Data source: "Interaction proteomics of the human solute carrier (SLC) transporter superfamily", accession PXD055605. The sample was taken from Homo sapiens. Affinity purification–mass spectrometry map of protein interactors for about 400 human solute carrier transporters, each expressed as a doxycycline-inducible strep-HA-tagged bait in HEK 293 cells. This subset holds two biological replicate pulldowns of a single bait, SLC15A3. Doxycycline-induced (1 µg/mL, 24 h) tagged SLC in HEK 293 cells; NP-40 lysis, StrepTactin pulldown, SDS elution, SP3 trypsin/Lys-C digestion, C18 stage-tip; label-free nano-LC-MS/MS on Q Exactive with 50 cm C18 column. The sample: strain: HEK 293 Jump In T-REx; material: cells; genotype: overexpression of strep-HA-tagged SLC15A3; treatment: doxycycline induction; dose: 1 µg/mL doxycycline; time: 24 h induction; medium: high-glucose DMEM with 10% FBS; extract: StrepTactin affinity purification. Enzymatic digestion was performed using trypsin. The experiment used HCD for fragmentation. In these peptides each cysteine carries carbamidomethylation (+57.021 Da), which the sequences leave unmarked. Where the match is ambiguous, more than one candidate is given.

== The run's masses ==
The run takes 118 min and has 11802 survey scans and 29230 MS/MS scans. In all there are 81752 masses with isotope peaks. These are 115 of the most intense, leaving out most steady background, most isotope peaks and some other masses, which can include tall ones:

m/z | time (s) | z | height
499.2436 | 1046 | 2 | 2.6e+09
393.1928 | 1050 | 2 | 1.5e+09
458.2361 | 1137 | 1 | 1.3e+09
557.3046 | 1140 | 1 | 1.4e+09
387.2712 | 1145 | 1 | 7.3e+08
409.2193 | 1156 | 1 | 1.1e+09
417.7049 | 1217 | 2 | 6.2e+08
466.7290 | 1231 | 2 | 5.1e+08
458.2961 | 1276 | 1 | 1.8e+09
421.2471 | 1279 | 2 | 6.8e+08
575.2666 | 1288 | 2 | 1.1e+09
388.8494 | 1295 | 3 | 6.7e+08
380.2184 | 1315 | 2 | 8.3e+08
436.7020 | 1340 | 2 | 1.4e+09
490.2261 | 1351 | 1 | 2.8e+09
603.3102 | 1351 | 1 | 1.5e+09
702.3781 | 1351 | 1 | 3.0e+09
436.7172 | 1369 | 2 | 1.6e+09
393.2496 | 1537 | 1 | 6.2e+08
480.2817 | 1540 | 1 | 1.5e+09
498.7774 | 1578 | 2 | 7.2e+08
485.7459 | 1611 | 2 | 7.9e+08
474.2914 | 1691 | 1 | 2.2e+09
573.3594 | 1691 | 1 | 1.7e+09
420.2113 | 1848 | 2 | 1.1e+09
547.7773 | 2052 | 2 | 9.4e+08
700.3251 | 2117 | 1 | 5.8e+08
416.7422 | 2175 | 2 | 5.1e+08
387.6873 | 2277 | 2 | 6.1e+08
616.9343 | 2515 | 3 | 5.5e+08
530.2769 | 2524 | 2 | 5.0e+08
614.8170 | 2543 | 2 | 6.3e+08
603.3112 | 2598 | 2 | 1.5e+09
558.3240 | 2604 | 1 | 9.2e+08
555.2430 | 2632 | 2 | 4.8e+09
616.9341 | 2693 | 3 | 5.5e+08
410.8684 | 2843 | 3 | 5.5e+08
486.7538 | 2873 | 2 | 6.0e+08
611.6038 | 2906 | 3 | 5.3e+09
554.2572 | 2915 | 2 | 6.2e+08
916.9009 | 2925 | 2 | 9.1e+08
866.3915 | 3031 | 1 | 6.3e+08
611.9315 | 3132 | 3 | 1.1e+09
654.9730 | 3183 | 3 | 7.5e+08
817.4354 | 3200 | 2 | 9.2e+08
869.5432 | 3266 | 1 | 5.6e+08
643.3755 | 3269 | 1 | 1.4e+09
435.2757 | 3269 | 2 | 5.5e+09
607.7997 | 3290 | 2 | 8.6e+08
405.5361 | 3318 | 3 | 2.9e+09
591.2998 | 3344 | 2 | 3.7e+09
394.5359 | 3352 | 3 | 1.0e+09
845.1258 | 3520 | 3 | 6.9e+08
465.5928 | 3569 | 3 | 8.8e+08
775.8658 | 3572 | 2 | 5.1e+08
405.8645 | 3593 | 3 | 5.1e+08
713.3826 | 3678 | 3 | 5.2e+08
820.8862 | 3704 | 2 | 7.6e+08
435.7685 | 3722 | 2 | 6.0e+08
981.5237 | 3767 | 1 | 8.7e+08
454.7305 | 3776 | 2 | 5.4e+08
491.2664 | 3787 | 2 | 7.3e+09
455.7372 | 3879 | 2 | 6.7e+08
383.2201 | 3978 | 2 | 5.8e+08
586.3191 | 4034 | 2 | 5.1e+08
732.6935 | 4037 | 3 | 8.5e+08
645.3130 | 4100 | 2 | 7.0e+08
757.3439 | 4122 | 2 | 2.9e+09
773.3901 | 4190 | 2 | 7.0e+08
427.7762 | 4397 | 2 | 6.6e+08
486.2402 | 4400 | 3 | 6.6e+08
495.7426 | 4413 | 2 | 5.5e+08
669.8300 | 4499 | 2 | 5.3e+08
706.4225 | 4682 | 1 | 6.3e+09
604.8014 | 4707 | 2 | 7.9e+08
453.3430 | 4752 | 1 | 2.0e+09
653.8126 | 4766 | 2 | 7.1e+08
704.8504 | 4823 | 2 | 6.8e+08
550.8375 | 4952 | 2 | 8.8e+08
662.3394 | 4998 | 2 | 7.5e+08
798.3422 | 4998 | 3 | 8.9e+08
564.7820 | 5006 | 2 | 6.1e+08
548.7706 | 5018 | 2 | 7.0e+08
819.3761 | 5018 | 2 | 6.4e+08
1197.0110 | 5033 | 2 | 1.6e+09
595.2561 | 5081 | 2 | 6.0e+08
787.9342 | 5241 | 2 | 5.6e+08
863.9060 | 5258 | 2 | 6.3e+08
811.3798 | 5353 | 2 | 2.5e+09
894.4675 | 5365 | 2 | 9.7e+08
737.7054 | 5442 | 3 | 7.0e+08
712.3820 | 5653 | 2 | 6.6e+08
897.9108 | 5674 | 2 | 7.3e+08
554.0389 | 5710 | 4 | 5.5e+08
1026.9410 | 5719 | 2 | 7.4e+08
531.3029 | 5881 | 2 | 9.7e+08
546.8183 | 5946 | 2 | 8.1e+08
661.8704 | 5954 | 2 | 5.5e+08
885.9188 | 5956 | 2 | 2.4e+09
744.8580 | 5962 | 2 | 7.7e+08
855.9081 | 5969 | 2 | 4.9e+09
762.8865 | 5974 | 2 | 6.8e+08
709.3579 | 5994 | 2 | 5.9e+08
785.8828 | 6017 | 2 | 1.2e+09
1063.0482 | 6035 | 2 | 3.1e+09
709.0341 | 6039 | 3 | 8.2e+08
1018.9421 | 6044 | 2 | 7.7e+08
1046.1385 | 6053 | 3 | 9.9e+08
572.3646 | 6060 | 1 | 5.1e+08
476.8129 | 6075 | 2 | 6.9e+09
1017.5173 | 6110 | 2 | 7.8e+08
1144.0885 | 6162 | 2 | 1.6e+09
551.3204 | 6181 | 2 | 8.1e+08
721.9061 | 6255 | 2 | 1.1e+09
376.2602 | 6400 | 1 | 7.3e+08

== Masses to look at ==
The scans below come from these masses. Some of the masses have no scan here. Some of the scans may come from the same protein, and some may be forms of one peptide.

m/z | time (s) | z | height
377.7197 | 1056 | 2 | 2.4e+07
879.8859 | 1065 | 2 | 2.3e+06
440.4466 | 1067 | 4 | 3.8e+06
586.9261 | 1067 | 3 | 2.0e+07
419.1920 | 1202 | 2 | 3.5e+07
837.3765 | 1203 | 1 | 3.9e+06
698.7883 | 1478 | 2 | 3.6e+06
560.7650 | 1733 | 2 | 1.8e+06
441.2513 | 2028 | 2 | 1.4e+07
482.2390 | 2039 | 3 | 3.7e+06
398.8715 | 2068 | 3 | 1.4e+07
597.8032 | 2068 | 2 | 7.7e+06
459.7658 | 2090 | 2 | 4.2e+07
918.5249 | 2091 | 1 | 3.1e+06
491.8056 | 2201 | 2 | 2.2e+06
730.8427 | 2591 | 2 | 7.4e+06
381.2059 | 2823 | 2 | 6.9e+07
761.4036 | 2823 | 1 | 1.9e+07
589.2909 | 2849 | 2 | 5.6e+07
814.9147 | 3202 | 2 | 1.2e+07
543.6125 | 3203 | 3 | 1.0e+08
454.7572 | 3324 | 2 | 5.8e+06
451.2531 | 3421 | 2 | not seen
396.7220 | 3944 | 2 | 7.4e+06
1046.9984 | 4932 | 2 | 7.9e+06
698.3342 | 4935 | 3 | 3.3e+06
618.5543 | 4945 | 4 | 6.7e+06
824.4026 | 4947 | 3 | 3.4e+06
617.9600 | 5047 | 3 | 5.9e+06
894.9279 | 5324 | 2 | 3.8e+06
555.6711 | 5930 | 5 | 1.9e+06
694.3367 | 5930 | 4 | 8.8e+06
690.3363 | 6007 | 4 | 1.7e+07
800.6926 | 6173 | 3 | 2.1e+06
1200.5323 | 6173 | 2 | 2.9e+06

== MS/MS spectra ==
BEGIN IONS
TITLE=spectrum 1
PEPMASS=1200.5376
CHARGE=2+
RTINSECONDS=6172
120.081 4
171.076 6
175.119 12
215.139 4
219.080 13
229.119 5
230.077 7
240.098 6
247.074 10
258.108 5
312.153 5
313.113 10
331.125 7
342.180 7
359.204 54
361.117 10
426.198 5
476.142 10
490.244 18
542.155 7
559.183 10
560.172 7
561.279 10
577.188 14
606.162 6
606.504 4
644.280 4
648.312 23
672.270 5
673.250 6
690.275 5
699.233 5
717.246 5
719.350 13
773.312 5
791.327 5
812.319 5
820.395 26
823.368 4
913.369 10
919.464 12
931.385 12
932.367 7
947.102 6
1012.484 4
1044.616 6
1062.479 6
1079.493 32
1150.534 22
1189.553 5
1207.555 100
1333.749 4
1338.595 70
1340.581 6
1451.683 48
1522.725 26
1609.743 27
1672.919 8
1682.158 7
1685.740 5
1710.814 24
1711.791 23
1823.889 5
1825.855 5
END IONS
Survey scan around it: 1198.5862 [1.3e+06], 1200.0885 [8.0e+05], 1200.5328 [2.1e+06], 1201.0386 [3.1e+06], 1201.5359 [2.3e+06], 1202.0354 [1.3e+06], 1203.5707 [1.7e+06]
Matched peaks: 175.12 is y_1; 359.20 is y_3; 490.24 is y_4; 561.28 is y_5; 648.31 is y_6; 719.35 is y_7; 820.40 is y_8; 919.46 is y_9; 1079.49 is y_10; 1150.53 is y_11; 1207.56 is y_12; 1338.60 is y_13; 1451.68 is y_14; 1522.73 is y_15; 1609.74 is y_16; 1710.81 is y_17; 1823.89 is y_18; 247.07 is b_2; 361.12 is b_3; 476.14 is b_4; 577.19 is b_5; 690.28 is b_6; 791.33 is b_7; 1062.48 is b_10; 342.18 is y_3-NH3; 1189.55 is y_12-H2O; 559.18 is b_5-H2O; 560.17 is b_5-NH3; 672.27 is b_6-H2O; 673.25 is b_6-NH3; 773.31 is b_7-H2O; 931.39 is b_9-H2O; 932.37 is b_9-NH3; 219.08 is a_2; 215.14 is int. TL; 230.08 is int. ND; 313.11 is int. NDT-H2O; 331.13 is int. NDT
Top candidate: DMNDTLTSALMGACVTASAMPSR - firm

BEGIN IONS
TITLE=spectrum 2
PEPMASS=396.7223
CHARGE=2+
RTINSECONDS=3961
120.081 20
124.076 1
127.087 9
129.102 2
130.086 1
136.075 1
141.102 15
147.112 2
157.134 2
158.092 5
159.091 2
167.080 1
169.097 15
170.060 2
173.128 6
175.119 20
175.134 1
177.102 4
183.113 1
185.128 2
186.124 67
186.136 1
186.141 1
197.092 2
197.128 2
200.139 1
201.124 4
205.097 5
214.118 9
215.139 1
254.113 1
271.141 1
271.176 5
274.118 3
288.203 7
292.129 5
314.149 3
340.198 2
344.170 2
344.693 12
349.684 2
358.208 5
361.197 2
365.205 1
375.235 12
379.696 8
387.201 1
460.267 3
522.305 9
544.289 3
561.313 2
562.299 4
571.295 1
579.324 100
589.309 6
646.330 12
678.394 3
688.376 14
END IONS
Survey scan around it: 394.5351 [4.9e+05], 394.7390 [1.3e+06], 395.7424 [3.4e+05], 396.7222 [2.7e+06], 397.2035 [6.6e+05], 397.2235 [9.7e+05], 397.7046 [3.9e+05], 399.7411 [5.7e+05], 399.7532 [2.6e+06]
Matched peaks: 175.12 is y_1; 288.20 is y_2; 375.24 is y_3; 522.31 is y_4; 579.32 is y_5; 678.39 is y_6; 214.12 is b_2; 271.14 is b_3; 158.09 is y_1-NH3; 271.18 is y_2-NH3; 358.21 is y_3-NH3; 561.31 is y_5-H2O; 562.30 is y_5-NH3; 197.09 is b_2-NH3; 254.11 is b_3-NH3; 186.12 is a_2; 173.13 is int. SL-CO; 177.10 is int. GF-CO; 183.11 is int. SL-H2O; 201.12 is int. SL; 205.10 is int. GF; 274.12 is int. GFS-H2O; 292.13 is int. GFS; 120.08 is F immonium
Top candidate: NVGFSLR - firm

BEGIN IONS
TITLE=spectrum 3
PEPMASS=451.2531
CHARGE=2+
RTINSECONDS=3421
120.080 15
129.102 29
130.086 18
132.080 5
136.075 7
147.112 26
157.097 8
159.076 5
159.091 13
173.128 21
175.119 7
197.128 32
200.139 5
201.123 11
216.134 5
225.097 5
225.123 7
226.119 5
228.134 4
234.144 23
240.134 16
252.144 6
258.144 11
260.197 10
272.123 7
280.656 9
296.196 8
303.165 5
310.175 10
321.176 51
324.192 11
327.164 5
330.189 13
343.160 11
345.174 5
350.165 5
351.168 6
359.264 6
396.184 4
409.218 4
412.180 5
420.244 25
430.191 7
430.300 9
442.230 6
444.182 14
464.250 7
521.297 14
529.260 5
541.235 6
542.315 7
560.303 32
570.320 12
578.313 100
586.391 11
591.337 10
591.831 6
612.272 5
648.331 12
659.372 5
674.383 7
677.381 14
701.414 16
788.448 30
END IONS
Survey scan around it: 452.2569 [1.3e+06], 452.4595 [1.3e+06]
Matched peaks: 147.11 is y_1; 234.14 is y_2; 321.18 is y_3; 420.24 is y_4; 521.30 is y_5; 578.31 is y_6; 677.38 is y_7; 225.12 is b_2; 324.19 is b_3; 129.10 is y_1-H2O; 130.09 is y_1-NH3; 216.13 is y_2-H2O; 303.17 is y_3-H2O; 252.14 is y_5-H2O^2+; 560.30 is y_6-H2O; 280.66 is y_6-H2O^2+; 659.37 is y_7-H2O; 330.19 is y_7-H2O^2+; 464.25 is b_5-H2O; 197.13 is a_2; 296.20 is a_3; 157.10 is int. VG; 159.08 is int. GT; 240.13 is int. VGT-H2O; 258.14 is int. VGT; 345.17 is int. GTVS
Top candidate: (pyro)-QLVGTVSSK - firm
Probably co-isolated: LSDGVAVLK/2 at m/z 451.27, with 201.12 is b_2; 260.20 is y_2; 359.26 is y_3; 430.30 is y_4; 586.39 is y_6; 701.41 is y_7; 788.45 is y_8

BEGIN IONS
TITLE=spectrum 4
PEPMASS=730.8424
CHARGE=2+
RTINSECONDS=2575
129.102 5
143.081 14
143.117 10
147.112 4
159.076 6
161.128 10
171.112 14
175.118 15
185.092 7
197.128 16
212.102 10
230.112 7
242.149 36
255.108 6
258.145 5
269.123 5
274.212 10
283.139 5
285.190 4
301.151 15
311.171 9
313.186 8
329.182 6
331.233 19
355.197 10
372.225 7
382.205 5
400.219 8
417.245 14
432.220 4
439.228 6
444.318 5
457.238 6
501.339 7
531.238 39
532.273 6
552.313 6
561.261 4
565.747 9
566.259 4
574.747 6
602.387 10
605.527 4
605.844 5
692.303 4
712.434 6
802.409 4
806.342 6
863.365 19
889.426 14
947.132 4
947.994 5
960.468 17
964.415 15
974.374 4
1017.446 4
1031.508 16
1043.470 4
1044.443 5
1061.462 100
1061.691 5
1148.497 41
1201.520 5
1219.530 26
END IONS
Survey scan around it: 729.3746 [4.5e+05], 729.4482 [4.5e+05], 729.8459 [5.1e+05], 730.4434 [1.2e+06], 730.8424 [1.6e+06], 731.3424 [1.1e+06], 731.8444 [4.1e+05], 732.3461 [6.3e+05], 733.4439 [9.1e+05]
Matched peaks: 175.12 is y_1; 417.25 is y_3; 532.27 is y_4; 692.30 is y_5; 806.34 is y_6; 863.37 is y_7; 964.42 is y_8; 1061.46 is y_9; 531.24 is y_9^2+; 1148.50 is y_10; 574.75 is y_10^2+; 1219.53 is y_11; 143.08 is b_2; 242.15 is b_3; 313.19 is b_4; 400.22 is b_5; 1044.44 is b_11; 565.75 is y_10-H2O^2+; 1201.52 is y_11-H2O; 382.21 is b_5-H2O; 285.19 is a_4; 372.23 is a_5; 143.12 is int. AV-CO; 159.08 is int. AS; 171.11 is int. AV; 185.09 is int. SP; 258.15 is int. VAS; 329.18 is int. AVAS; 355.20 is int. VASP
Top candidate: AAVASPTGNCDLER - firm

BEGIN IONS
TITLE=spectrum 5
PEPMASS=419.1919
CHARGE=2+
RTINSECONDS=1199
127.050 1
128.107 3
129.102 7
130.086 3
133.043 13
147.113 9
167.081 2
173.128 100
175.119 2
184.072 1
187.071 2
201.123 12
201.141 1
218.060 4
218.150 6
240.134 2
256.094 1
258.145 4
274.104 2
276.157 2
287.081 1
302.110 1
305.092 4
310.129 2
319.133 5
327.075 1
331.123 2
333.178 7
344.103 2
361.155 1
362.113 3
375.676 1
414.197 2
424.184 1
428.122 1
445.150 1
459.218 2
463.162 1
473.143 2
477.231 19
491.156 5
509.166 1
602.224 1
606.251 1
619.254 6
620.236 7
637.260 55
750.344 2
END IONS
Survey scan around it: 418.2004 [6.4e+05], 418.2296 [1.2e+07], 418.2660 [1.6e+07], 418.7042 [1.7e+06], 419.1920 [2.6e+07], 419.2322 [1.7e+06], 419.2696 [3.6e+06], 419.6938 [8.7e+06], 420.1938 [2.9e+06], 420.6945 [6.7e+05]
Matched peaks: 147.11 is y_1; 276.16 is y_2; 333.18 is y_3; 477.23 is y_5; 637.26 is y_6; 319.13 is y_6^2+; 750.34 is y_7; 375.68 is y_7^2+; 201.12 is b_2; 361.16 is b_3; 129.10 is y_1-H2O; 130.09 is y_1-NH3; 258.15 is y_2-H2O; 459.22 is y_5-H2O; 619.25 is y_6-H2O; 620.24 is y_6-NH3; 310.13 is y_6-H2O^2+; 173.13 is a_2; 187.07 is int. GE; 218.06 is int. CG; 256.09 is int. SGE-H2O; 274.10 is int. SGE; 287.08 is int. CGS-H2O; 305.09 is int. CGS; 331.12 is int. GSGE; 362.11 is int. CGSG; 133.04 is C(cam) immonium
Top candidate: SLCGSGEK - firm

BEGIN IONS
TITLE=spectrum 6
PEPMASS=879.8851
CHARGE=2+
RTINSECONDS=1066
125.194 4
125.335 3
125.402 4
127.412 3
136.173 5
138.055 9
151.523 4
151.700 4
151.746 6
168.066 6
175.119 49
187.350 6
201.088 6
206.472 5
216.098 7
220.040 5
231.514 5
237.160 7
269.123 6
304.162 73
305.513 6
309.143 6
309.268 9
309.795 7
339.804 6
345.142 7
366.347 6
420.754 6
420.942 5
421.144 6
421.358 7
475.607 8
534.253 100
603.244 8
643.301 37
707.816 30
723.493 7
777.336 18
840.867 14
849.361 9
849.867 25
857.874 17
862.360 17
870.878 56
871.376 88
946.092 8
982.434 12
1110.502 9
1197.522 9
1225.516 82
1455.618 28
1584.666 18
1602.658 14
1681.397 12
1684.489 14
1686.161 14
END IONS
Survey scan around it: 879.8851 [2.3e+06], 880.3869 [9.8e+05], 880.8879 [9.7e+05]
Matched peaks: 175.12 is y_1; 304.16 is y_2; 534.25 is y_4; 777.34 is y_6; 643.30 is y_11^2+; 707.82 is y_12^2+; 216.10 is b_3; 345.14 is b_4; 982.43 is b_10; 1110.50 is b_11; 1225.52 is b_12; 1455.62 is b_14; 1584.67 is b_15; 1197.52 is y_10-NH3; 870.88 is p-H2O^2+; 871.38 is p-NH3^2+; 201.09 is int. AE
Top candidate: SGAEEASGHRQDTEER - firm

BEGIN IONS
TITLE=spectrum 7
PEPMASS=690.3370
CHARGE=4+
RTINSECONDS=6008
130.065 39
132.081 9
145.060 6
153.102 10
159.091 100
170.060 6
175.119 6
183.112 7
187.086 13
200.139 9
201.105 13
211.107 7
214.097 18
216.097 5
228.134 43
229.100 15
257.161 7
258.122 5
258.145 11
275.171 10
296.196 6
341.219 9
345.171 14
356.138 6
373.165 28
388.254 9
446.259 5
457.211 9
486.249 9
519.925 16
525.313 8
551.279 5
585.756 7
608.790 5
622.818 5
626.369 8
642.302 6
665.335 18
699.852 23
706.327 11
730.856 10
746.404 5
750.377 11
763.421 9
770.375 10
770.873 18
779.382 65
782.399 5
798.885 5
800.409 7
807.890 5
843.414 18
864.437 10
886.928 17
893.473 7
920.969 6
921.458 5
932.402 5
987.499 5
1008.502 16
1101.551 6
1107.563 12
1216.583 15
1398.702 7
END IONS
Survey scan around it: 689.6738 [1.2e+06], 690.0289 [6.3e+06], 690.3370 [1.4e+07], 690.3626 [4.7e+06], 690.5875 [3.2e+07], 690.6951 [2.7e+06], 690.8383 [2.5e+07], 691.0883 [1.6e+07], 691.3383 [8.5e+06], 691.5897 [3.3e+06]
Matched peaks: 275.17 is y_2; 388.25 is y_3; 525.31 is y_4; 763.42 is y_6; 987.50 is y_8; 1101.55 is y_9; 551.28 is y_9^2+; 1216.58 is y_10; 608.79 is y_10^2+; 665.34 is y_11^2+; 730.86 is y_12^2+; 779.38 is y_13^2+; 519.93 is y_13^3+; 843.41 is y_15^2+; 886.93 is y_16^2+; 373.17 is b_2; 486.25 is b_3; 800.41 is b_7; 257.16 is y_2-H2O; 258.15 is y_2-NH3; 770.38 is y_13-H2O^2+; 770.87 is y_13-NH3^2+; 782.40 is b_7-H2O; 345.17 is a_2; 145.06 is int. GS; 201.11 is int. PM-CO; 216.10 is int. GSA; 229.10 is int. PM; 258.12 is int. AW; 457.21 is int. PMID; 159.09 is W immonium
Top candidate: WWIVGSAWSGAPMIDNSHHTHLQK - firm

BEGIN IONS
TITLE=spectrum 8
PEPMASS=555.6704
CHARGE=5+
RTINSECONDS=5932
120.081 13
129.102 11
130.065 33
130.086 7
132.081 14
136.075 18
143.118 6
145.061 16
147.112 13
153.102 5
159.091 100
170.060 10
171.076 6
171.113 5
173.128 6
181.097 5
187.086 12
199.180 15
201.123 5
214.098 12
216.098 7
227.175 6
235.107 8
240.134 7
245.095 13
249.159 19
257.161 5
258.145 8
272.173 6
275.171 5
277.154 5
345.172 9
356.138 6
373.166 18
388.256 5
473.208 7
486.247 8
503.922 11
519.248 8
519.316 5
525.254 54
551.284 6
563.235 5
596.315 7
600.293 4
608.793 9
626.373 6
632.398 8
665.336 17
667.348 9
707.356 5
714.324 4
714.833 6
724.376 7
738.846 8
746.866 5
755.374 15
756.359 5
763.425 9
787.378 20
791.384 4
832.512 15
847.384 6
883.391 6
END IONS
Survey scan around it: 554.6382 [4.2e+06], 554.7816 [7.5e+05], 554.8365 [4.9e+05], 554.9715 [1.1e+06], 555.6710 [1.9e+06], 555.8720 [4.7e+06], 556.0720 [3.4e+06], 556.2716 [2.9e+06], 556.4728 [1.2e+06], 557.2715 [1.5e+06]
Compared with scan 7, this peptide measures about 16.00 Da heavier. Shared peaks include scan 7's b_2, b_3, y_2, y_3, y_6, y_9^2+, y_10^2+ and y_11^2+. Moved by the same mass, divided by the ion's charge: scan 7's y_12^2+ to 738.85, y_13^2+ to 787.38, y_13^3+ to 525.25.
Matched peaks: 147.11 is y_1; 275.17 is y_2; 388.26 is y_3; 763.43 is y_6; 551.28 is y_9^2+; 608.79 is y_10^2+; 665.34 is y_11^2+; 738.85 is y_12^2+; 787.38 is y_13^2+; 525.25 is y_13^3+; 373.17 is b_2; 486.25 is b_3; 129.10 is y_1-H2O; 130.09 is y_1-NH3; 257.16 is y_2-H2O; 258.15 is y_2-NH3; 345.17 is a_2; 145.06 is int. GS; 216.10 is int. GSA; 245.10 is int. PM(ox); 473.21 is int. PM(ox)ID; 159.09 is W immonium
Top candidate: WWIVGSAWSGAPM(ox)IDNSHHTHLQK - firm

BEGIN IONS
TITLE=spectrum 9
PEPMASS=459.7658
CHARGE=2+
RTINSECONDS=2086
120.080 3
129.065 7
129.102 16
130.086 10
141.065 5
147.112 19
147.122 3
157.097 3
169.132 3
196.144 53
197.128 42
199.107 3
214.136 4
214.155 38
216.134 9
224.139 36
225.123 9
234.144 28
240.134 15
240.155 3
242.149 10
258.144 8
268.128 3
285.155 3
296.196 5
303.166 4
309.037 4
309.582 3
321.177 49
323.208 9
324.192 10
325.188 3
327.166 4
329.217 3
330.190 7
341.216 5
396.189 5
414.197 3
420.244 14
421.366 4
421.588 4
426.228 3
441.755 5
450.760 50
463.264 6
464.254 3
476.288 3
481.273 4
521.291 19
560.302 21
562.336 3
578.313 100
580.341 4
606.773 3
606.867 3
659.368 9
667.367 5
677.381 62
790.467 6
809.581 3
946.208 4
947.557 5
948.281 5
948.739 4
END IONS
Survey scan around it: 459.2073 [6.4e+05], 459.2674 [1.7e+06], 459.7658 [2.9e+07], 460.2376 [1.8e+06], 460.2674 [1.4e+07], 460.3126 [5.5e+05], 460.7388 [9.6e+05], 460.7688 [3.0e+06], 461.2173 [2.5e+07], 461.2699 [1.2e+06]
Relative to scan 3, this peptide measures about 17.03 Da heavier. The peaks in common include that scan's y_1, y_2, y_3, y_4, y_5, y_6 and y_7. Moved by the same mass: scan 3's b_2 to 242.15, b_3 to 341.22.
Matched peaks: 147.11 is y_1; 234.14 is y_2; 321.18 is y_3; 420.24 is y_4; 521.29 is y_5; 578.31 is y_6; 677.38 is y_7; 790.47 is y_8; 242.15 is b_2; 341.22 is b_3; 129.10 is y_1-H2O; 130.09 is y_1-NH3; 216.13 is y_2-H2O; 303.17 is y_3-H2O; 560.30 is y_6-H2O; 659.37 is y_7-H2O; 330.19 is y_7-H2O^2+; 224.14 is b_2-H2O; 225.12 is b_2-NH3; 323.21 is b_3-H2O; 324.19 is b_3-NH3; 481.27 is b_5-H2O; 580.34 is b_6-H2O; 214.16 is a_2; 450.76 is p-H2O^2+; 157.10 is int. VG; 240.13 is int. VGT-H2O; 258.14 is int. VGT
Top candidate: QLVGTVSSK - firm

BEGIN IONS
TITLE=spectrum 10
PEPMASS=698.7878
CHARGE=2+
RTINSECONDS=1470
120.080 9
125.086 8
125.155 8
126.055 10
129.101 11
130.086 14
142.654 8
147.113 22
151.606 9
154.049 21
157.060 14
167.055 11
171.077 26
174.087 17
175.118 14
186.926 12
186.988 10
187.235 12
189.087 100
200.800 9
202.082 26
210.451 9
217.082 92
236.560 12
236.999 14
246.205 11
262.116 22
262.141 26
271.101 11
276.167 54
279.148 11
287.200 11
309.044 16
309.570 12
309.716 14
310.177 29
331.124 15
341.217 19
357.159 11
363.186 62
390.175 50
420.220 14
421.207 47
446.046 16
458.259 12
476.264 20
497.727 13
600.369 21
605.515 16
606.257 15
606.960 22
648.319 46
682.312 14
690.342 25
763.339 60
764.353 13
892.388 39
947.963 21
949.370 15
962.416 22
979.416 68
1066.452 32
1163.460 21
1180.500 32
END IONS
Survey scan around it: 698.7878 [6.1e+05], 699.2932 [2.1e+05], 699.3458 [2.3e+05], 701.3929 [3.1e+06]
Matched peaks: 147.11 is y_1; 262.14 is y_2; 363.19 is y_3; 476.26 is y_4; 648.32 is y_6; 763.34 is y_7; 892.39 is y_8; 979.42 is y_9; 1066.45 is y_10; 1180.50 is y_11; 217.08 is b_2; 331.12 is b_3; 129.10 is y_1-H2O; 130.09 is y_1-NH3; 458.26 is y_4-H2O; 1163.46 is y_11-NH3; 189.09 is a_2; 174.09 is int. NS-CO; 202.08 is int. NS
Top candidate: SENSSEDGDITDK - firm

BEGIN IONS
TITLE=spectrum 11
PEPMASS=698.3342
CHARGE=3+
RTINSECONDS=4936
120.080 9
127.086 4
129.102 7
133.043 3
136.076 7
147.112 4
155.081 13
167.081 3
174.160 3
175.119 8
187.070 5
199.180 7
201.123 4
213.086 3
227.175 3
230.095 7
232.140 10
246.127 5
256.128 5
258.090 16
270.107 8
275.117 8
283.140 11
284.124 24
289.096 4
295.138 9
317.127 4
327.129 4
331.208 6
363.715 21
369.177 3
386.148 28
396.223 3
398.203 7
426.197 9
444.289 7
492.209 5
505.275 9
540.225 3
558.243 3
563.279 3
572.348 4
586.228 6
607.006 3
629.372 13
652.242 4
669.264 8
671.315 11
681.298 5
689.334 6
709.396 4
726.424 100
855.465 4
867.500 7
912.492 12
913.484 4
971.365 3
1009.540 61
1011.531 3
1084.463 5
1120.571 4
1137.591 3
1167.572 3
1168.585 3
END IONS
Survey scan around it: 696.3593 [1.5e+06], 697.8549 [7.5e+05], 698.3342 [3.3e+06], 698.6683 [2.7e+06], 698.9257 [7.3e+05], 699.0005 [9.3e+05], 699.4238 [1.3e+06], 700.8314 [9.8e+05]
Matched peaks: 175.12 is y_1; 232.14 is y_2; 331.21 is y_3; 444.29 is y_4; 572.35 is y_5; 629.37 is y_6; 726.42 is y_7; 363.72 is y_7^2+; 855.47 is y_8; 912.49 is y_9; 1009.54 is y_10; 505.28 is y_10^2+; 1137.59 is y_11; 155.08 is b_2; 270.11 is b_3; 327.13 is b_4; 426.20 is b_5; 586.23 is b_6; 1084.46 is b_10; 709.40 is y_7-NH3; 1120.57 is y_11-NH3; 689.33 is y_13-NH3^2+; 681.30 is b_7-H2O; 127.09 is a_2; 398.20 is a_5; 187.07 is int. GE; 213.09 is int. PD; 230.10 is int. PC-CO; 258.09 is int. PC; 283.14 is int. QPG; 284.12 is int. PGE; 289.10 is int. CQ; 317.13 is int. GVC; 369.18 is int. PDGV; 386.15 is int. PCQ; 396.22 is int. PGQL; 540.23 is int. PCQPG; 669.26 is int. PCQPGE; 133.04 is C(cam) immonium
Top candidate: GPDGVCIPCQPGEPGQLVGR - firm

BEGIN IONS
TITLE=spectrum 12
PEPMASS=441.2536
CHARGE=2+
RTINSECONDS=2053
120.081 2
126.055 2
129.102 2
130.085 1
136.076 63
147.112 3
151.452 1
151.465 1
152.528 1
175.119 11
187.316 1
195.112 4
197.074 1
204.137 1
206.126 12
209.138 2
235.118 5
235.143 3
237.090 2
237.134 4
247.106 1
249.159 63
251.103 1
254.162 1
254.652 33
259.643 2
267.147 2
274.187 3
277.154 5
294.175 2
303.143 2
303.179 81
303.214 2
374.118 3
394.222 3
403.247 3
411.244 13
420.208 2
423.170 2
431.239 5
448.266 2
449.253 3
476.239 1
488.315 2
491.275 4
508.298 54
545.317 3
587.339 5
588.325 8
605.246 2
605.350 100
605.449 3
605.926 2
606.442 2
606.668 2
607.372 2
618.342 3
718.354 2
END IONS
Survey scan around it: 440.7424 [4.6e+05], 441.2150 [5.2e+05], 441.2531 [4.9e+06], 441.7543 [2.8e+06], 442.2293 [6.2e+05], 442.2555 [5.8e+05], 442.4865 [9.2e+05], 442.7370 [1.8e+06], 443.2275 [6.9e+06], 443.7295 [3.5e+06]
Matched peaks: 175.12 is y_1; 274.19 is y_2; 411.24 is y_3; 508.30 is y_4; 254.65 is y_4^2+; 605.35 is y_5; 303.18 is y_5^2+; 277.15 is b_2; 394.22 is y_3-NH3; 491.28 is y_4-NH3; 588.33 is y_5-NH3; 249.16 is a_2; 195.11 is int. PP; 209.14 is int. HV-CO; 235.12 is int. PH; 237.13 is int. HV; 431.24 is int. PPHV; 136.08 is Y immonium
Top candidate: YIPPHVR - firm

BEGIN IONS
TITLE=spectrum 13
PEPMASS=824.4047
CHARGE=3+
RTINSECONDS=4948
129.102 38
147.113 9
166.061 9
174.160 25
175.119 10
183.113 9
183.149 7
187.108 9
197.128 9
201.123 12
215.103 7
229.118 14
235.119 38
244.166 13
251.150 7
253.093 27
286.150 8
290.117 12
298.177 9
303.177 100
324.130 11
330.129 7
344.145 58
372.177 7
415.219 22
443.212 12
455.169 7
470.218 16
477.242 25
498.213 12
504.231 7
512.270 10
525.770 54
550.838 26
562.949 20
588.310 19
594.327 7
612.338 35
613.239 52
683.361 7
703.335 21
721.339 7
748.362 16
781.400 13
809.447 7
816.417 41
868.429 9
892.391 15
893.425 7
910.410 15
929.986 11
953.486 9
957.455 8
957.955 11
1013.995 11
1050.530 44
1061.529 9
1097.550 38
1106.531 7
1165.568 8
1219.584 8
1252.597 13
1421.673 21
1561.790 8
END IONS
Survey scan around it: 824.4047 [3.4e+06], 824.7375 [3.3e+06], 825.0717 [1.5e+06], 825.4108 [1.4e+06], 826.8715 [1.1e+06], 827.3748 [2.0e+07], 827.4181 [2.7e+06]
Matched peaks: 175.12 is y_1; 303.18 is y_2; 588.31 is y_5; 703.34 is y_6; 816.42 is y_7; 953.49 is y_8; 477.24 is y_8^2+; 1050.53 is y_9; 525.77 is y_9^2+; 1165.57 is y_10; 1252.60 is y_11; 1561.79 is y_14; 781.40 is y_14^2+; 929.99 is y_17^2+; 290.12 is b_3; 498.21 is b_5; 613.24 is b_6; 910.41 is b_9; 504.23 is b_10^2+; 1106.53 is b_11; 1421.67 is b_14; 286.15 is y_2-NH3; 892.39 is b_9-H2O; 470.22 is a_5; 183.11 is int. IS-H2O; 187.11 is int. VD-CO; 197.13 is int. PV; 201.12 is int. IS; 215.10 is int. VD; 229.12 is int. LD; 235.12 is int. PH; 251.15 is int. HL; 253.09 is int. HD; 298.18 is int. PIS; 324.13 is int. AHD; 415.22 is int. VLSD; 455.17 is int. MAHD; 512.27 is int. PVLSD
Top candidate: SAMAHDPISPVLSDPHLDAVDQR - firm

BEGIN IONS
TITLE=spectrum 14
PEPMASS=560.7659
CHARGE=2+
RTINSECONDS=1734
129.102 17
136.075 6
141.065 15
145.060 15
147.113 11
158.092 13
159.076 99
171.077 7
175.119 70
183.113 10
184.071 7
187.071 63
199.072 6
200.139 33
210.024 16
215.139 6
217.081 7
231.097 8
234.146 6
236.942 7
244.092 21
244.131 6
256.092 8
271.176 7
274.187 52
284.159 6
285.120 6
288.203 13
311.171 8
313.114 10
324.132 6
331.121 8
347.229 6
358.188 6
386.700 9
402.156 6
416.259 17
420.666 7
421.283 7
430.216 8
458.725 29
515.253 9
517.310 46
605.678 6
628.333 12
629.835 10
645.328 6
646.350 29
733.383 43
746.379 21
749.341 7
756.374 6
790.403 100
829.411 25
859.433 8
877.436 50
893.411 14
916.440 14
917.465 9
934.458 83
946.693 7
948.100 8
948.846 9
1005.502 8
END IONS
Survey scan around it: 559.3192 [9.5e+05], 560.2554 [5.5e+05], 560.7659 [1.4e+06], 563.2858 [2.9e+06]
Matched peaks: 175.12 is y_1; 288.20 is y_2; 416.26 is y_3; 517.31 is y_4; 646.35 is y_5; 733.38 is y_6; 790.40 is y_7; 877.44 is y_8; 934.46 is y_9; 1005.50 is y_10; 187.07 is b_2; 244.09 is b_3; 331.12 is b_4; 158.09 is y_1-NH3; 271.18 is y_2-NH3; 358.19 is y_6-H2O^2+; 386.70 is y_7-H2O^2+; 859.43 is y_8-H2O; 430.22 is y_8-H2O^2+; 916.44 is y_9-H2O; 458.73 is y_9-H2O^2+; 313.11 is b_4-H2O; 159.08 is a_2; 145.06 is int. GS; 199.07 is int. SE-H2O; 217.08 is int. SE; 231.10 is int. ET
Top candidate: N(deam)AGSGSETQLR - firm

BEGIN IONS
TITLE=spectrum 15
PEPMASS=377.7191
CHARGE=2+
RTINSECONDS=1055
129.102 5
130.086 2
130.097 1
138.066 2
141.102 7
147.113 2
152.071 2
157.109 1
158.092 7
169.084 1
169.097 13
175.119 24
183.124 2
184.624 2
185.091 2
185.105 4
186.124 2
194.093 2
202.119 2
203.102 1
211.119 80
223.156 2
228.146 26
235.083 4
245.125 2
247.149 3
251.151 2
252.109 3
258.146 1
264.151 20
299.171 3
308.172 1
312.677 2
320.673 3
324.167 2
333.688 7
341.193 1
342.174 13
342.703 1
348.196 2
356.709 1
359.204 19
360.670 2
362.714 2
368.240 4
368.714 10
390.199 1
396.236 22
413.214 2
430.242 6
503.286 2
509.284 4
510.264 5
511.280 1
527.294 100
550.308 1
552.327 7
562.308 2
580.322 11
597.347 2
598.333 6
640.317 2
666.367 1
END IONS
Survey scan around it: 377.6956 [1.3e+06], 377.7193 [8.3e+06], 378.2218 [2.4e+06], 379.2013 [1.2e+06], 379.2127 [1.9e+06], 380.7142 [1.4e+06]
Matched peaks: 175.12 is y_1; 359.20 is y_3; 430.24 is y_4; 527.29 is y_5; 264.15 is y_5^2+; 228.15 is b_2; 396.24 is b_4; 247.15 is b_5^2+; 580.32 is b_6; 157.11 is y_1-H2O; 158.09 is y_1-NH3; 245.13 is y_2-NH3; 341.19 is y_3-H2O; 342.17 is y_3-NH3; 413.21 is y_4-NH3; 509.28 is y_5-H2O; 510.26 is y_5-NH3; 666.37 is y_6-NH3; 333.69 is y_6-NH3^2+; 211.12 is b_2-NH3; 308.17 is b_3-NH3; 562.31 is b_6-H2O; 368.24 is a_4; 552.33 is a_6; 368.71 is p-H2O^2+; 141.10 is int. PA-CO; 169.10 is int. PA; 185.09 is int. PS
Top candidate: ARPAPSR - firm

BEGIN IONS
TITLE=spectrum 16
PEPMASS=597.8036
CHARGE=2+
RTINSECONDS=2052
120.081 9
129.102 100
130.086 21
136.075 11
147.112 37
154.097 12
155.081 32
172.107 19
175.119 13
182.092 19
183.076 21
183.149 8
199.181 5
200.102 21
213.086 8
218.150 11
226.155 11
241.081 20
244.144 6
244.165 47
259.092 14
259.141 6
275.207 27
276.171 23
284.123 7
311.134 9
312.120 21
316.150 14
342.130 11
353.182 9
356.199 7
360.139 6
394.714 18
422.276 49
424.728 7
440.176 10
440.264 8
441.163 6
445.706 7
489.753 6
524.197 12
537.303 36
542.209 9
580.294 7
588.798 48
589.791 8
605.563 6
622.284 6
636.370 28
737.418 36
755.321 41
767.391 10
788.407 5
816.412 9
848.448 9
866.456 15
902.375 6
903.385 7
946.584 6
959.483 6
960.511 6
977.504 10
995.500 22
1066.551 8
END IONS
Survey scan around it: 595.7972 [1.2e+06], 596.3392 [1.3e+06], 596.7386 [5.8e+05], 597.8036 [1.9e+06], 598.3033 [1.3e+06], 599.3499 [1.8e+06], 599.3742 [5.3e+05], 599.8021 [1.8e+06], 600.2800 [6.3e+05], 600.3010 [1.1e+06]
Matched peaks: 147.11 is y_1; 275.21 is y_2; 422.28 is y_3; 537.30 is y_4; 636.37 is y_5; 737.42 is y_6; 866.46 is y_7; 995.50 is y_8; 1066.55 is y_9; 200.10 is b_2; 129.10 is y_1-H2O; 130.09 is y_1-NH3; 848.45 is y_7-H2O; 424.73 is y_7-H2O^2+; 977.50 is y_8-H2O; 182.09 is b_2-H2O; 183.08 is b_2-NH3; 311.13 is b_3-H2O; 312.12 is b_3-NH3; 440.18 is b_4-H2O; 441.16 is b_4-NH3; 542.21 is b_5-NH3; 755.32 is b_7-H2O; 172.11 is a_2; 588.80 is p-H2O^2+; 241.08 is int. EE-H2O; 259.09 is int. EE; 276.17 is int. FK; 316.15 is int. TVD; 342.13 is int. EET-H2O; 360.14 is int. EET; 120.08 is F immonium
Top candidate: QAEETVDFKK - firm

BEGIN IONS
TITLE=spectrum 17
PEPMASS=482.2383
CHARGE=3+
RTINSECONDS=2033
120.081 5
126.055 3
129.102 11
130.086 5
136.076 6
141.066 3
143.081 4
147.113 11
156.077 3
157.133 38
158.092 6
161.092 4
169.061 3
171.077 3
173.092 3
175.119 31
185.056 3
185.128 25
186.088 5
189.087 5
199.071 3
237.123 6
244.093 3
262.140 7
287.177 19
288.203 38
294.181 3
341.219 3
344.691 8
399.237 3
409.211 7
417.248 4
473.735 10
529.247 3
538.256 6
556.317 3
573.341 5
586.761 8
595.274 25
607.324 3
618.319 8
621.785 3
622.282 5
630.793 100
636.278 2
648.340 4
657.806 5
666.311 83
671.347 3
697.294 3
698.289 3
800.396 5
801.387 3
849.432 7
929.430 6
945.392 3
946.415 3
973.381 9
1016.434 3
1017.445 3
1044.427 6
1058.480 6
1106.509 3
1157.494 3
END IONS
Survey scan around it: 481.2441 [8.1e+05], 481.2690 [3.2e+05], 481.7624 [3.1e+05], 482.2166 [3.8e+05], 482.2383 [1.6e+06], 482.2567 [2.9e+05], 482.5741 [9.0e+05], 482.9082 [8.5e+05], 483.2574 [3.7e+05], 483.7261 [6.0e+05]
Matched peaks: 175.12 is y_1; 288.20 is y_2; 417.25 is y_3; 573.34 is y_4; 287.18 is y_4^2+; 344.69 is y_5^2+; 409.21 is y_6^2+; 473.74 is y_7^2+; 538.26 is y_8^2+; 595.27 is y_9^2+; 630.79 is y_10^2+; 666.31 is y_11^2+; 185.13 is b_2; 1157.49 is b_10; 158.09 is y_1-NH3; 399.24 is y_3-H2O; 556.32 is y_4-NH3; 671.35 is y_5-NH3; 800.40 is y_6-NH3; 929.43 is y_7-NH3; 1058.48 is y_8-NH3; 529.25 is y_8-H2O^2+; 586.76 is y_9-NH3^2+; 621.79 is y_10-H2O^2+; 622.28 is y_10-NH3^2+; 657.81 is y_11-NH3^2+; 157.13 is a_2; 143.08 is int. AA; 186.09 is int. AN; 244.09 is int. NE
Top candidate: LAANEEEDREIR - firm

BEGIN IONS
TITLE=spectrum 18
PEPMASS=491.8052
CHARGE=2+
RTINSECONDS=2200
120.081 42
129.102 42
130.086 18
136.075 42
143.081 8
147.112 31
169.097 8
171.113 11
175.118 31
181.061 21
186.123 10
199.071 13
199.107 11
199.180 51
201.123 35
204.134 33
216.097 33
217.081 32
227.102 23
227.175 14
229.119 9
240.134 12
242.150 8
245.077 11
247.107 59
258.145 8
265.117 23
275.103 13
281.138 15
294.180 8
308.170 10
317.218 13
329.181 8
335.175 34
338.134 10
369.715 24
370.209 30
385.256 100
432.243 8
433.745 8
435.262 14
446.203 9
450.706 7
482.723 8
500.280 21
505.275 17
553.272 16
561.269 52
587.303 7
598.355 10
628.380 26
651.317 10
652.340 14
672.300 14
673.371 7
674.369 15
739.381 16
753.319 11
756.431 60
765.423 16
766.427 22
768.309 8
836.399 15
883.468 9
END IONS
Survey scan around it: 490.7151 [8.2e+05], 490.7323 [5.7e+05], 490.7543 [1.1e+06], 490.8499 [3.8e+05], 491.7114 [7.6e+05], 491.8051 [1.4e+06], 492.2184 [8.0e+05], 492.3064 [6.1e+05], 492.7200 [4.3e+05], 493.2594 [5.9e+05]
Matched peaks: 175.12 is y_1; 385.26 is y_3; 500.28 is y_4; 628.38 is y_5; 756.43 is y_6; 435.26 is y_7^2+; 227.18 is b_2; 598.36 is b_5; 369.72 is y_6-H2O^2+; 370.21 is y_6-NH3^2+; 199.18 is a_2
Top candidate: IIQKDPLR - firm

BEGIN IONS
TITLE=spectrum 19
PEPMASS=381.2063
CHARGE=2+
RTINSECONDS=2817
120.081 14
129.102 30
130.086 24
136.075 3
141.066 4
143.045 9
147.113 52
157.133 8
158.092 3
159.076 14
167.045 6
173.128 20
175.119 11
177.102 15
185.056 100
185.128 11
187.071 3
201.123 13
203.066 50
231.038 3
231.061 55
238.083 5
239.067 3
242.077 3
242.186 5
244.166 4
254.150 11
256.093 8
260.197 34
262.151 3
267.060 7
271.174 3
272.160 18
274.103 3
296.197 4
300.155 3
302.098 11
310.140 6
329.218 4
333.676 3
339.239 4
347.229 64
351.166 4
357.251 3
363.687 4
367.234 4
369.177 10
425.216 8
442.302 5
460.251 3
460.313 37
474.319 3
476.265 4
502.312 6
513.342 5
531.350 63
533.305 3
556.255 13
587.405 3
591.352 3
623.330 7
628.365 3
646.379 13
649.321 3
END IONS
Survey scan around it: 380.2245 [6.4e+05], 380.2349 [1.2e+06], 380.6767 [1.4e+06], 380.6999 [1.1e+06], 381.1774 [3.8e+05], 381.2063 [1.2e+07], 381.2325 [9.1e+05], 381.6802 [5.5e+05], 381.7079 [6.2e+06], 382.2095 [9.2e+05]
Matched peaks: 147.11 is y_1; 260.20 is y_2; 347.23 is y_3; 460.31 is y_4; 531.35 is y_5; 646.38 is y_6; 231.06 is b_2; 302.10 is b_3; 129.10 is y_1-H2O; 130.09 is y_1-NH3; 242.19 is y_2-H2O; 329.22 is y_3-H2O; 442.30 is y_4-H2O; 513.34 is y_5-H2O; 628.37 is y_6-H2O; 203.07 is a_2; 274.10 is a_3; 157.13 is int. AL-CO; 159.08 is int. DA-CO; 173.13 is int. LS-CO; 185.13 is int. AL; 187.07 is int. DA; 201.12 is int. LS; 254.15 is int. ALS-H2O; 272.16 is int. ALS; 300.16 is int. DAL
Top candidate: DDALSLK - firm

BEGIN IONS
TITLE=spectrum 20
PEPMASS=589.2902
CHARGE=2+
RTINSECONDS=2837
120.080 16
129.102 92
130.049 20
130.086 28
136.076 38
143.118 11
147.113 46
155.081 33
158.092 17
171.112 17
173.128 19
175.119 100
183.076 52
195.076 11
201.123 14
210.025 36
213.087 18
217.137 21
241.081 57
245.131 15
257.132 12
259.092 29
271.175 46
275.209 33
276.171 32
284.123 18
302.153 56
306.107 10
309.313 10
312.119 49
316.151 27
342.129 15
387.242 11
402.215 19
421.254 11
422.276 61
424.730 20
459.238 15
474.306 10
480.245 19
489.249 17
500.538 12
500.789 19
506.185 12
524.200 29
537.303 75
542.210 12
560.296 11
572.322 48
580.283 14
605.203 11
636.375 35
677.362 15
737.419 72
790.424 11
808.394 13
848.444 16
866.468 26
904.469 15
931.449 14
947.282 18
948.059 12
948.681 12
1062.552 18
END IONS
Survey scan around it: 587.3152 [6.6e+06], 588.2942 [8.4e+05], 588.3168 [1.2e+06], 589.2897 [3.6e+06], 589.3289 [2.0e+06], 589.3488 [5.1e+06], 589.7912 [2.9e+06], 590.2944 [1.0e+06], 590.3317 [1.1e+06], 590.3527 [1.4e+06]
Relative to scan 16, this peptide measures about 17.03 Da lighter. Recurring here: scan 16's y_1, y_2, y_3, y_4, y_5, y_6 and y_7. Moved by the same mass: that scan's b_2 to 183.08.
Matched peaks: 147.11 is y_1; 275.21 is y_2; 422.28 is y_3; 537.30 is y_4; 636.38 is y_5; 737.42 is y_6; 866.47 is y_7; 183.08 is b_2; 312.12 is b_3; 542.21 is b_5; 129.10 is y_1-H2O; 130.09 is y_1-NH3; 848.44 is y_7-H2O; 424.73 is y_7-H2O^2+; 489.25 is y_8-H2O^2+; 524.20 is b_5-H2O; 155.08 is a_2; 284.12 is a_3; 580.28 is p-H2O^2+; 316.15 is int. TVD; 120.08 is F immonium
Top candidate: (pyro)-QAEETVDFKK - firm

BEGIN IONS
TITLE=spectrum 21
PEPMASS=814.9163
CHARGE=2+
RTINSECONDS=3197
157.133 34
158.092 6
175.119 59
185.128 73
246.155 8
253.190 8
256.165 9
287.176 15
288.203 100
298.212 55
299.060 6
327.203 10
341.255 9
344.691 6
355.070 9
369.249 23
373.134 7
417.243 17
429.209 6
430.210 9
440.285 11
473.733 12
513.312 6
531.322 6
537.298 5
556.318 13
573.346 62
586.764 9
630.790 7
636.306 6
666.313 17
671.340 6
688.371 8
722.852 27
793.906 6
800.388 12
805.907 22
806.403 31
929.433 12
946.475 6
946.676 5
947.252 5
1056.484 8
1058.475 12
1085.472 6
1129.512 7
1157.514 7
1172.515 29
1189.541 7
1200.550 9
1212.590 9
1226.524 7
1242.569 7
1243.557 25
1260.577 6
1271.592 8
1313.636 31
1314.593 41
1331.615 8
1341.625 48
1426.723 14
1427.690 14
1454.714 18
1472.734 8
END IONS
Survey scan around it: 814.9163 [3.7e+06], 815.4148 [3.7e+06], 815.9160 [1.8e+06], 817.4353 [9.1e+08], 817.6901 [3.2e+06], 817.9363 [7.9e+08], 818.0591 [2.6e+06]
Relative to scan 17, the neutral mass is about 184.12 Da heavier. Recurring here: that scan's y_1, y_2, y_3, y_4, y_7^2+, y_10^2+ and y_11^2+. Moved by the same mass: scan 17's b_2 to 369.25 (b_4 here), b_10 to 1341.63 (b_12 here).
Matched peaks: 175.12 is y_1; 288.20 is y_2; 417.24 is y_3; 573.35 is y_4; 688.37 is y_5; 473.73 is y_7^2+; 1189.54 is y_9; 1260.58 is y_10; 630.79 is y_10^2+; 1331.62 is y_11; 666.31 is y_11^2+; 722.85 is y_12^2+; 185.13 is b_2; 298.21 is b_3; 369.25 is b_4; 440.29 is b_5; 1056.48 is b_10; 1212.59 is b_11; 1341.63 is b_12; 1454.71 is b_13; 158.09 is y_1-NH3; 556.32 is y_4-NH3; 671.34 is y_5-NH3; 800.39 is y_6-NH3; 929.43 is y_7-NH3; 1058.48 is y_8-NH3; 1172.52 is y_9-NH3; 586.76 is y_9-NH3^2+; 1242.57 is y_10-H2O; 1243.56 is y_10-NH3; 1314.59 is y_11-NH3; 537.30 is b_6-NH3; 157.13 is a_2; 341.26 is a_4; 1313.64 is a_12; 1426.72 is a_13; 805.91 is p-H2O^2+; 806.40 is p-NH3^2+; 256.17 is int. LAA; 373.13 is int. NEE
Top candidate: ALLAANEEEDREIR - firm

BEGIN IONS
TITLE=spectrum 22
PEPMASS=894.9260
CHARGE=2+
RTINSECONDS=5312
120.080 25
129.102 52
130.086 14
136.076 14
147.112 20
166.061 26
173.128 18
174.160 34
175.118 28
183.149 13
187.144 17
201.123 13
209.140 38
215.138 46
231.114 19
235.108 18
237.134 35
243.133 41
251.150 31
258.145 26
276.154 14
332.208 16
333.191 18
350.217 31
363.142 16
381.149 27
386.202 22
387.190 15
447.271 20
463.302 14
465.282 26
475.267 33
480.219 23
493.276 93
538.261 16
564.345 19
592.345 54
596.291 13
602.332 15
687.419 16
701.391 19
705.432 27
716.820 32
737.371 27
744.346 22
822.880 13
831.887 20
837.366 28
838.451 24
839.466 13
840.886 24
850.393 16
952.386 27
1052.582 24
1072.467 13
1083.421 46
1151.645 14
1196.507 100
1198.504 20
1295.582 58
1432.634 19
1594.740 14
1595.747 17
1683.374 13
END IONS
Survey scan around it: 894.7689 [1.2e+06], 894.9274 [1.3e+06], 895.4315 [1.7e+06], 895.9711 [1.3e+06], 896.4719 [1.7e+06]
Matched peaks: 147.11 is y_1; 276.15 is y_2; 837.37 is y_6; 952.39 is y_7; 1083.42 is y_8; 1196.51 is y_9; 1295.58 is y_10; 1432.63 is y_11; 716.82 is y_11^2+; 243.13 is b_2; 493.28 is b_4; 592.35 is b_5; 705.43 is b_6; 129.10 is y_1-H2O; 130.09 is y_1-NH3; 258.15 is y_2-H2O; 386.20 is y_3-H2O; 387.19 is y_3-NH3; 475.27 is b_4-H2O; 687.42 is b_6-H2O; 215.14 is a_2; 465.28 is a_4; 564.35 is a_5; 209.14 is int. HV-CO; 237.13 is int. HV; 251.15 is int. IH; 350.22 is int. IHV; 463.30 is int. IIHV
Top candidate: EIIHVLMDCCLQEK with an M+1 precursor - firm

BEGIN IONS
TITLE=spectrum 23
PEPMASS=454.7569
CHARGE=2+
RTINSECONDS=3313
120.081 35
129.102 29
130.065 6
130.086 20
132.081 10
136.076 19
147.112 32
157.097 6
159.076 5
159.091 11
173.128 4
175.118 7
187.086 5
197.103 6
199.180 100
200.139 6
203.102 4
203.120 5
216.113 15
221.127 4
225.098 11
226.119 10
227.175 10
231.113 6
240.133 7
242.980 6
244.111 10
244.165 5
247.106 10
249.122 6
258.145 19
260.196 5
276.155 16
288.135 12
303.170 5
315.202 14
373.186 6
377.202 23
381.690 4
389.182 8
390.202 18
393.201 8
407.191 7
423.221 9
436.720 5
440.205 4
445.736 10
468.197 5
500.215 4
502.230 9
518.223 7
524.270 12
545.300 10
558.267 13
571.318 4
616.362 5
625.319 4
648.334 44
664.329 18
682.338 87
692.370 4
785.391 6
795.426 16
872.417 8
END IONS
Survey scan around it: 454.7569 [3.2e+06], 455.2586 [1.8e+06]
Matched peaks: 147.11 is y_1; 276.16 is y_2; 377.20 is y_3; 524.27 is y_4; 625.32 is y_5; 682.34 is y_6; 795.43 is y_7; 227.18 is b_2; 129.10 is y_1-H2O; 130.09 is y_1-NH3; 258.15 is y_2-H2O; 664.33 is y_6-H2O; 199.18 is a_2; 159.08 is int. GT; 221.13 is int. TF-CO; 231.11 is int. TF-H2O; 249.12 is int. TF; 407.19 is int. GTFT; 120.08 is F immonium
Top candidate: LIGTFTEK - firm

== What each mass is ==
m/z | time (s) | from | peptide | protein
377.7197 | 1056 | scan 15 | ARPAPSR | NOM1 (or a close relative)
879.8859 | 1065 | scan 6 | SGAEEASGHRQDTEER | NOM1
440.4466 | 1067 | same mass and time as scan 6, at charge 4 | SGAEEASGHRQDTEER | NOM1
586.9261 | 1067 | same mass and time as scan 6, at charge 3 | SGAEEASGHRQDTEER | NOM1
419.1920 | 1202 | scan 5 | SLCGSGEK | NOM1
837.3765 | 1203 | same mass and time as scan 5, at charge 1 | SLCGSGEK | NOM1
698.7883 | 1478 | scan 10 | SENSSEDGDITDK | NOM1
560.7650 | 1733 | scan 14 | N(deam)AGSGSETQLR | NOM1
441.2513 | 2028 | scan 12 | YIPPHVR | NOM1
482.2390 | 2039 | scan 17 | LAANEEEDREIR | NOM1
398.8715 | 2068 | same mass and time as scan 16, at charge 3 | QAEETVDFKK | NOM1
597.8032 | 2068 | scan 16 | QAEETVDFKK | NOM1
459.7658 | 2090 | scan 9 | QLVGTVSSK | NOM1
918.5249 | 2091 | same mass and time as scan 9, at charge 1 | QLVGTVSSK | NOM1
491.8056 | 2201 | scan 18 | IIQKDPLR | SLC27A4
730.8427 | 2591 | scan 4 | AAVASPTGNCDLER | SLC27A4
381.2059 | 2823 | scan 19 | DDALSLK | NOM1
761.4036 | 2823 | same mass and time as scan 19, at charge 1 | DDALSLK | NOM1
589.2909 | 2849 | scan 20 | (pyro)-QAEETVDFKK | NOM1
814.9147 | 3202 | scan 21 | ALLAANEEEDREIR | NOM1
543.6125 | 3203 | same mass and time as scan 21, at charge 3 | ALLAANEEEDREIR | NOM1
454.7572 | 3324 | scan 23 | LIGTFTEK | NOM1
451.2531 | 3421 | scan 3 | (pyro)-QLVGTVSSK | NOM1
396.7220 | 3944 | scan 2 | NVGFSLR | NOM1
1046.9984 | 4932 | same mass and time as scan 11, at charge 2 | GPDGVCIPCQPGEPGQLVGR | SLC27A4
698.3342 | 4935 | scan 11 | GPDGVCIPCQPGEPGQLVGR | SLC27A4
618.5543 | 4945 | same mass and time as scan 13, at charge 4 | SAMAHDPISPVLSDPHLDAVDQR | FAM20B
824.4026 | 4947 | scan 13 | SAMAHDPISPVLSDPHLDAVDQR | FAM20B
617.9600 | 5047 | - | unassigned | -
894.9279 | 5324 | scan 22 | EIIHVLMDCCLQEK with an M+1 precursor | NOM1
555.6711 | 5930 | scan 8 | WWIVGSAWSGAPM(ox)IDNSHHTHLQK | NOM1
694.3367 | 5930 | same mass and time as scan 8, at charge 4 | WWIVGSAWSGAPM(ox)IDNSHHTHLQK | NOM1
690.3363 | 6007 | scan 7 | WWIVGSAWSGAPMIDNSHHTHLQK | NOM1
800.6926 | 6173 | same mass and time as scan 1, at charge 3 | DMNDTLTSALMGACVTASAMPSR | NOM1
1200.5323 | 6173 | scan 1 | DMNDTLTSALMGACVTASAMPSR | NOM1

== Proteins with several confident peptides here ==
- Scans 1, 2, 3, 5, 6, 7, 8, 9, 10, 12, 14, 15, 16, 17, 19, 20, 21, 22 and 23: 16 peptides of Nucleolar MIF4G domain-containing protein 1 (NOM1, Q5C9Z4). These scans cover residues 114-136, 174-187, 317-354, 395-417, 490-497, 508-514, 516-522, 584-594, 609-641 and 688-701 of its 860 residues. 1 of the peptides could also come from a close relative.
- Scans 4, 11 and 18: 3 peptides of Long-chain fatty acid transport protein 4 (SLC27A4, Q6P1M0). These scans cover residues 431-458 and 551-564 of its 643 residues.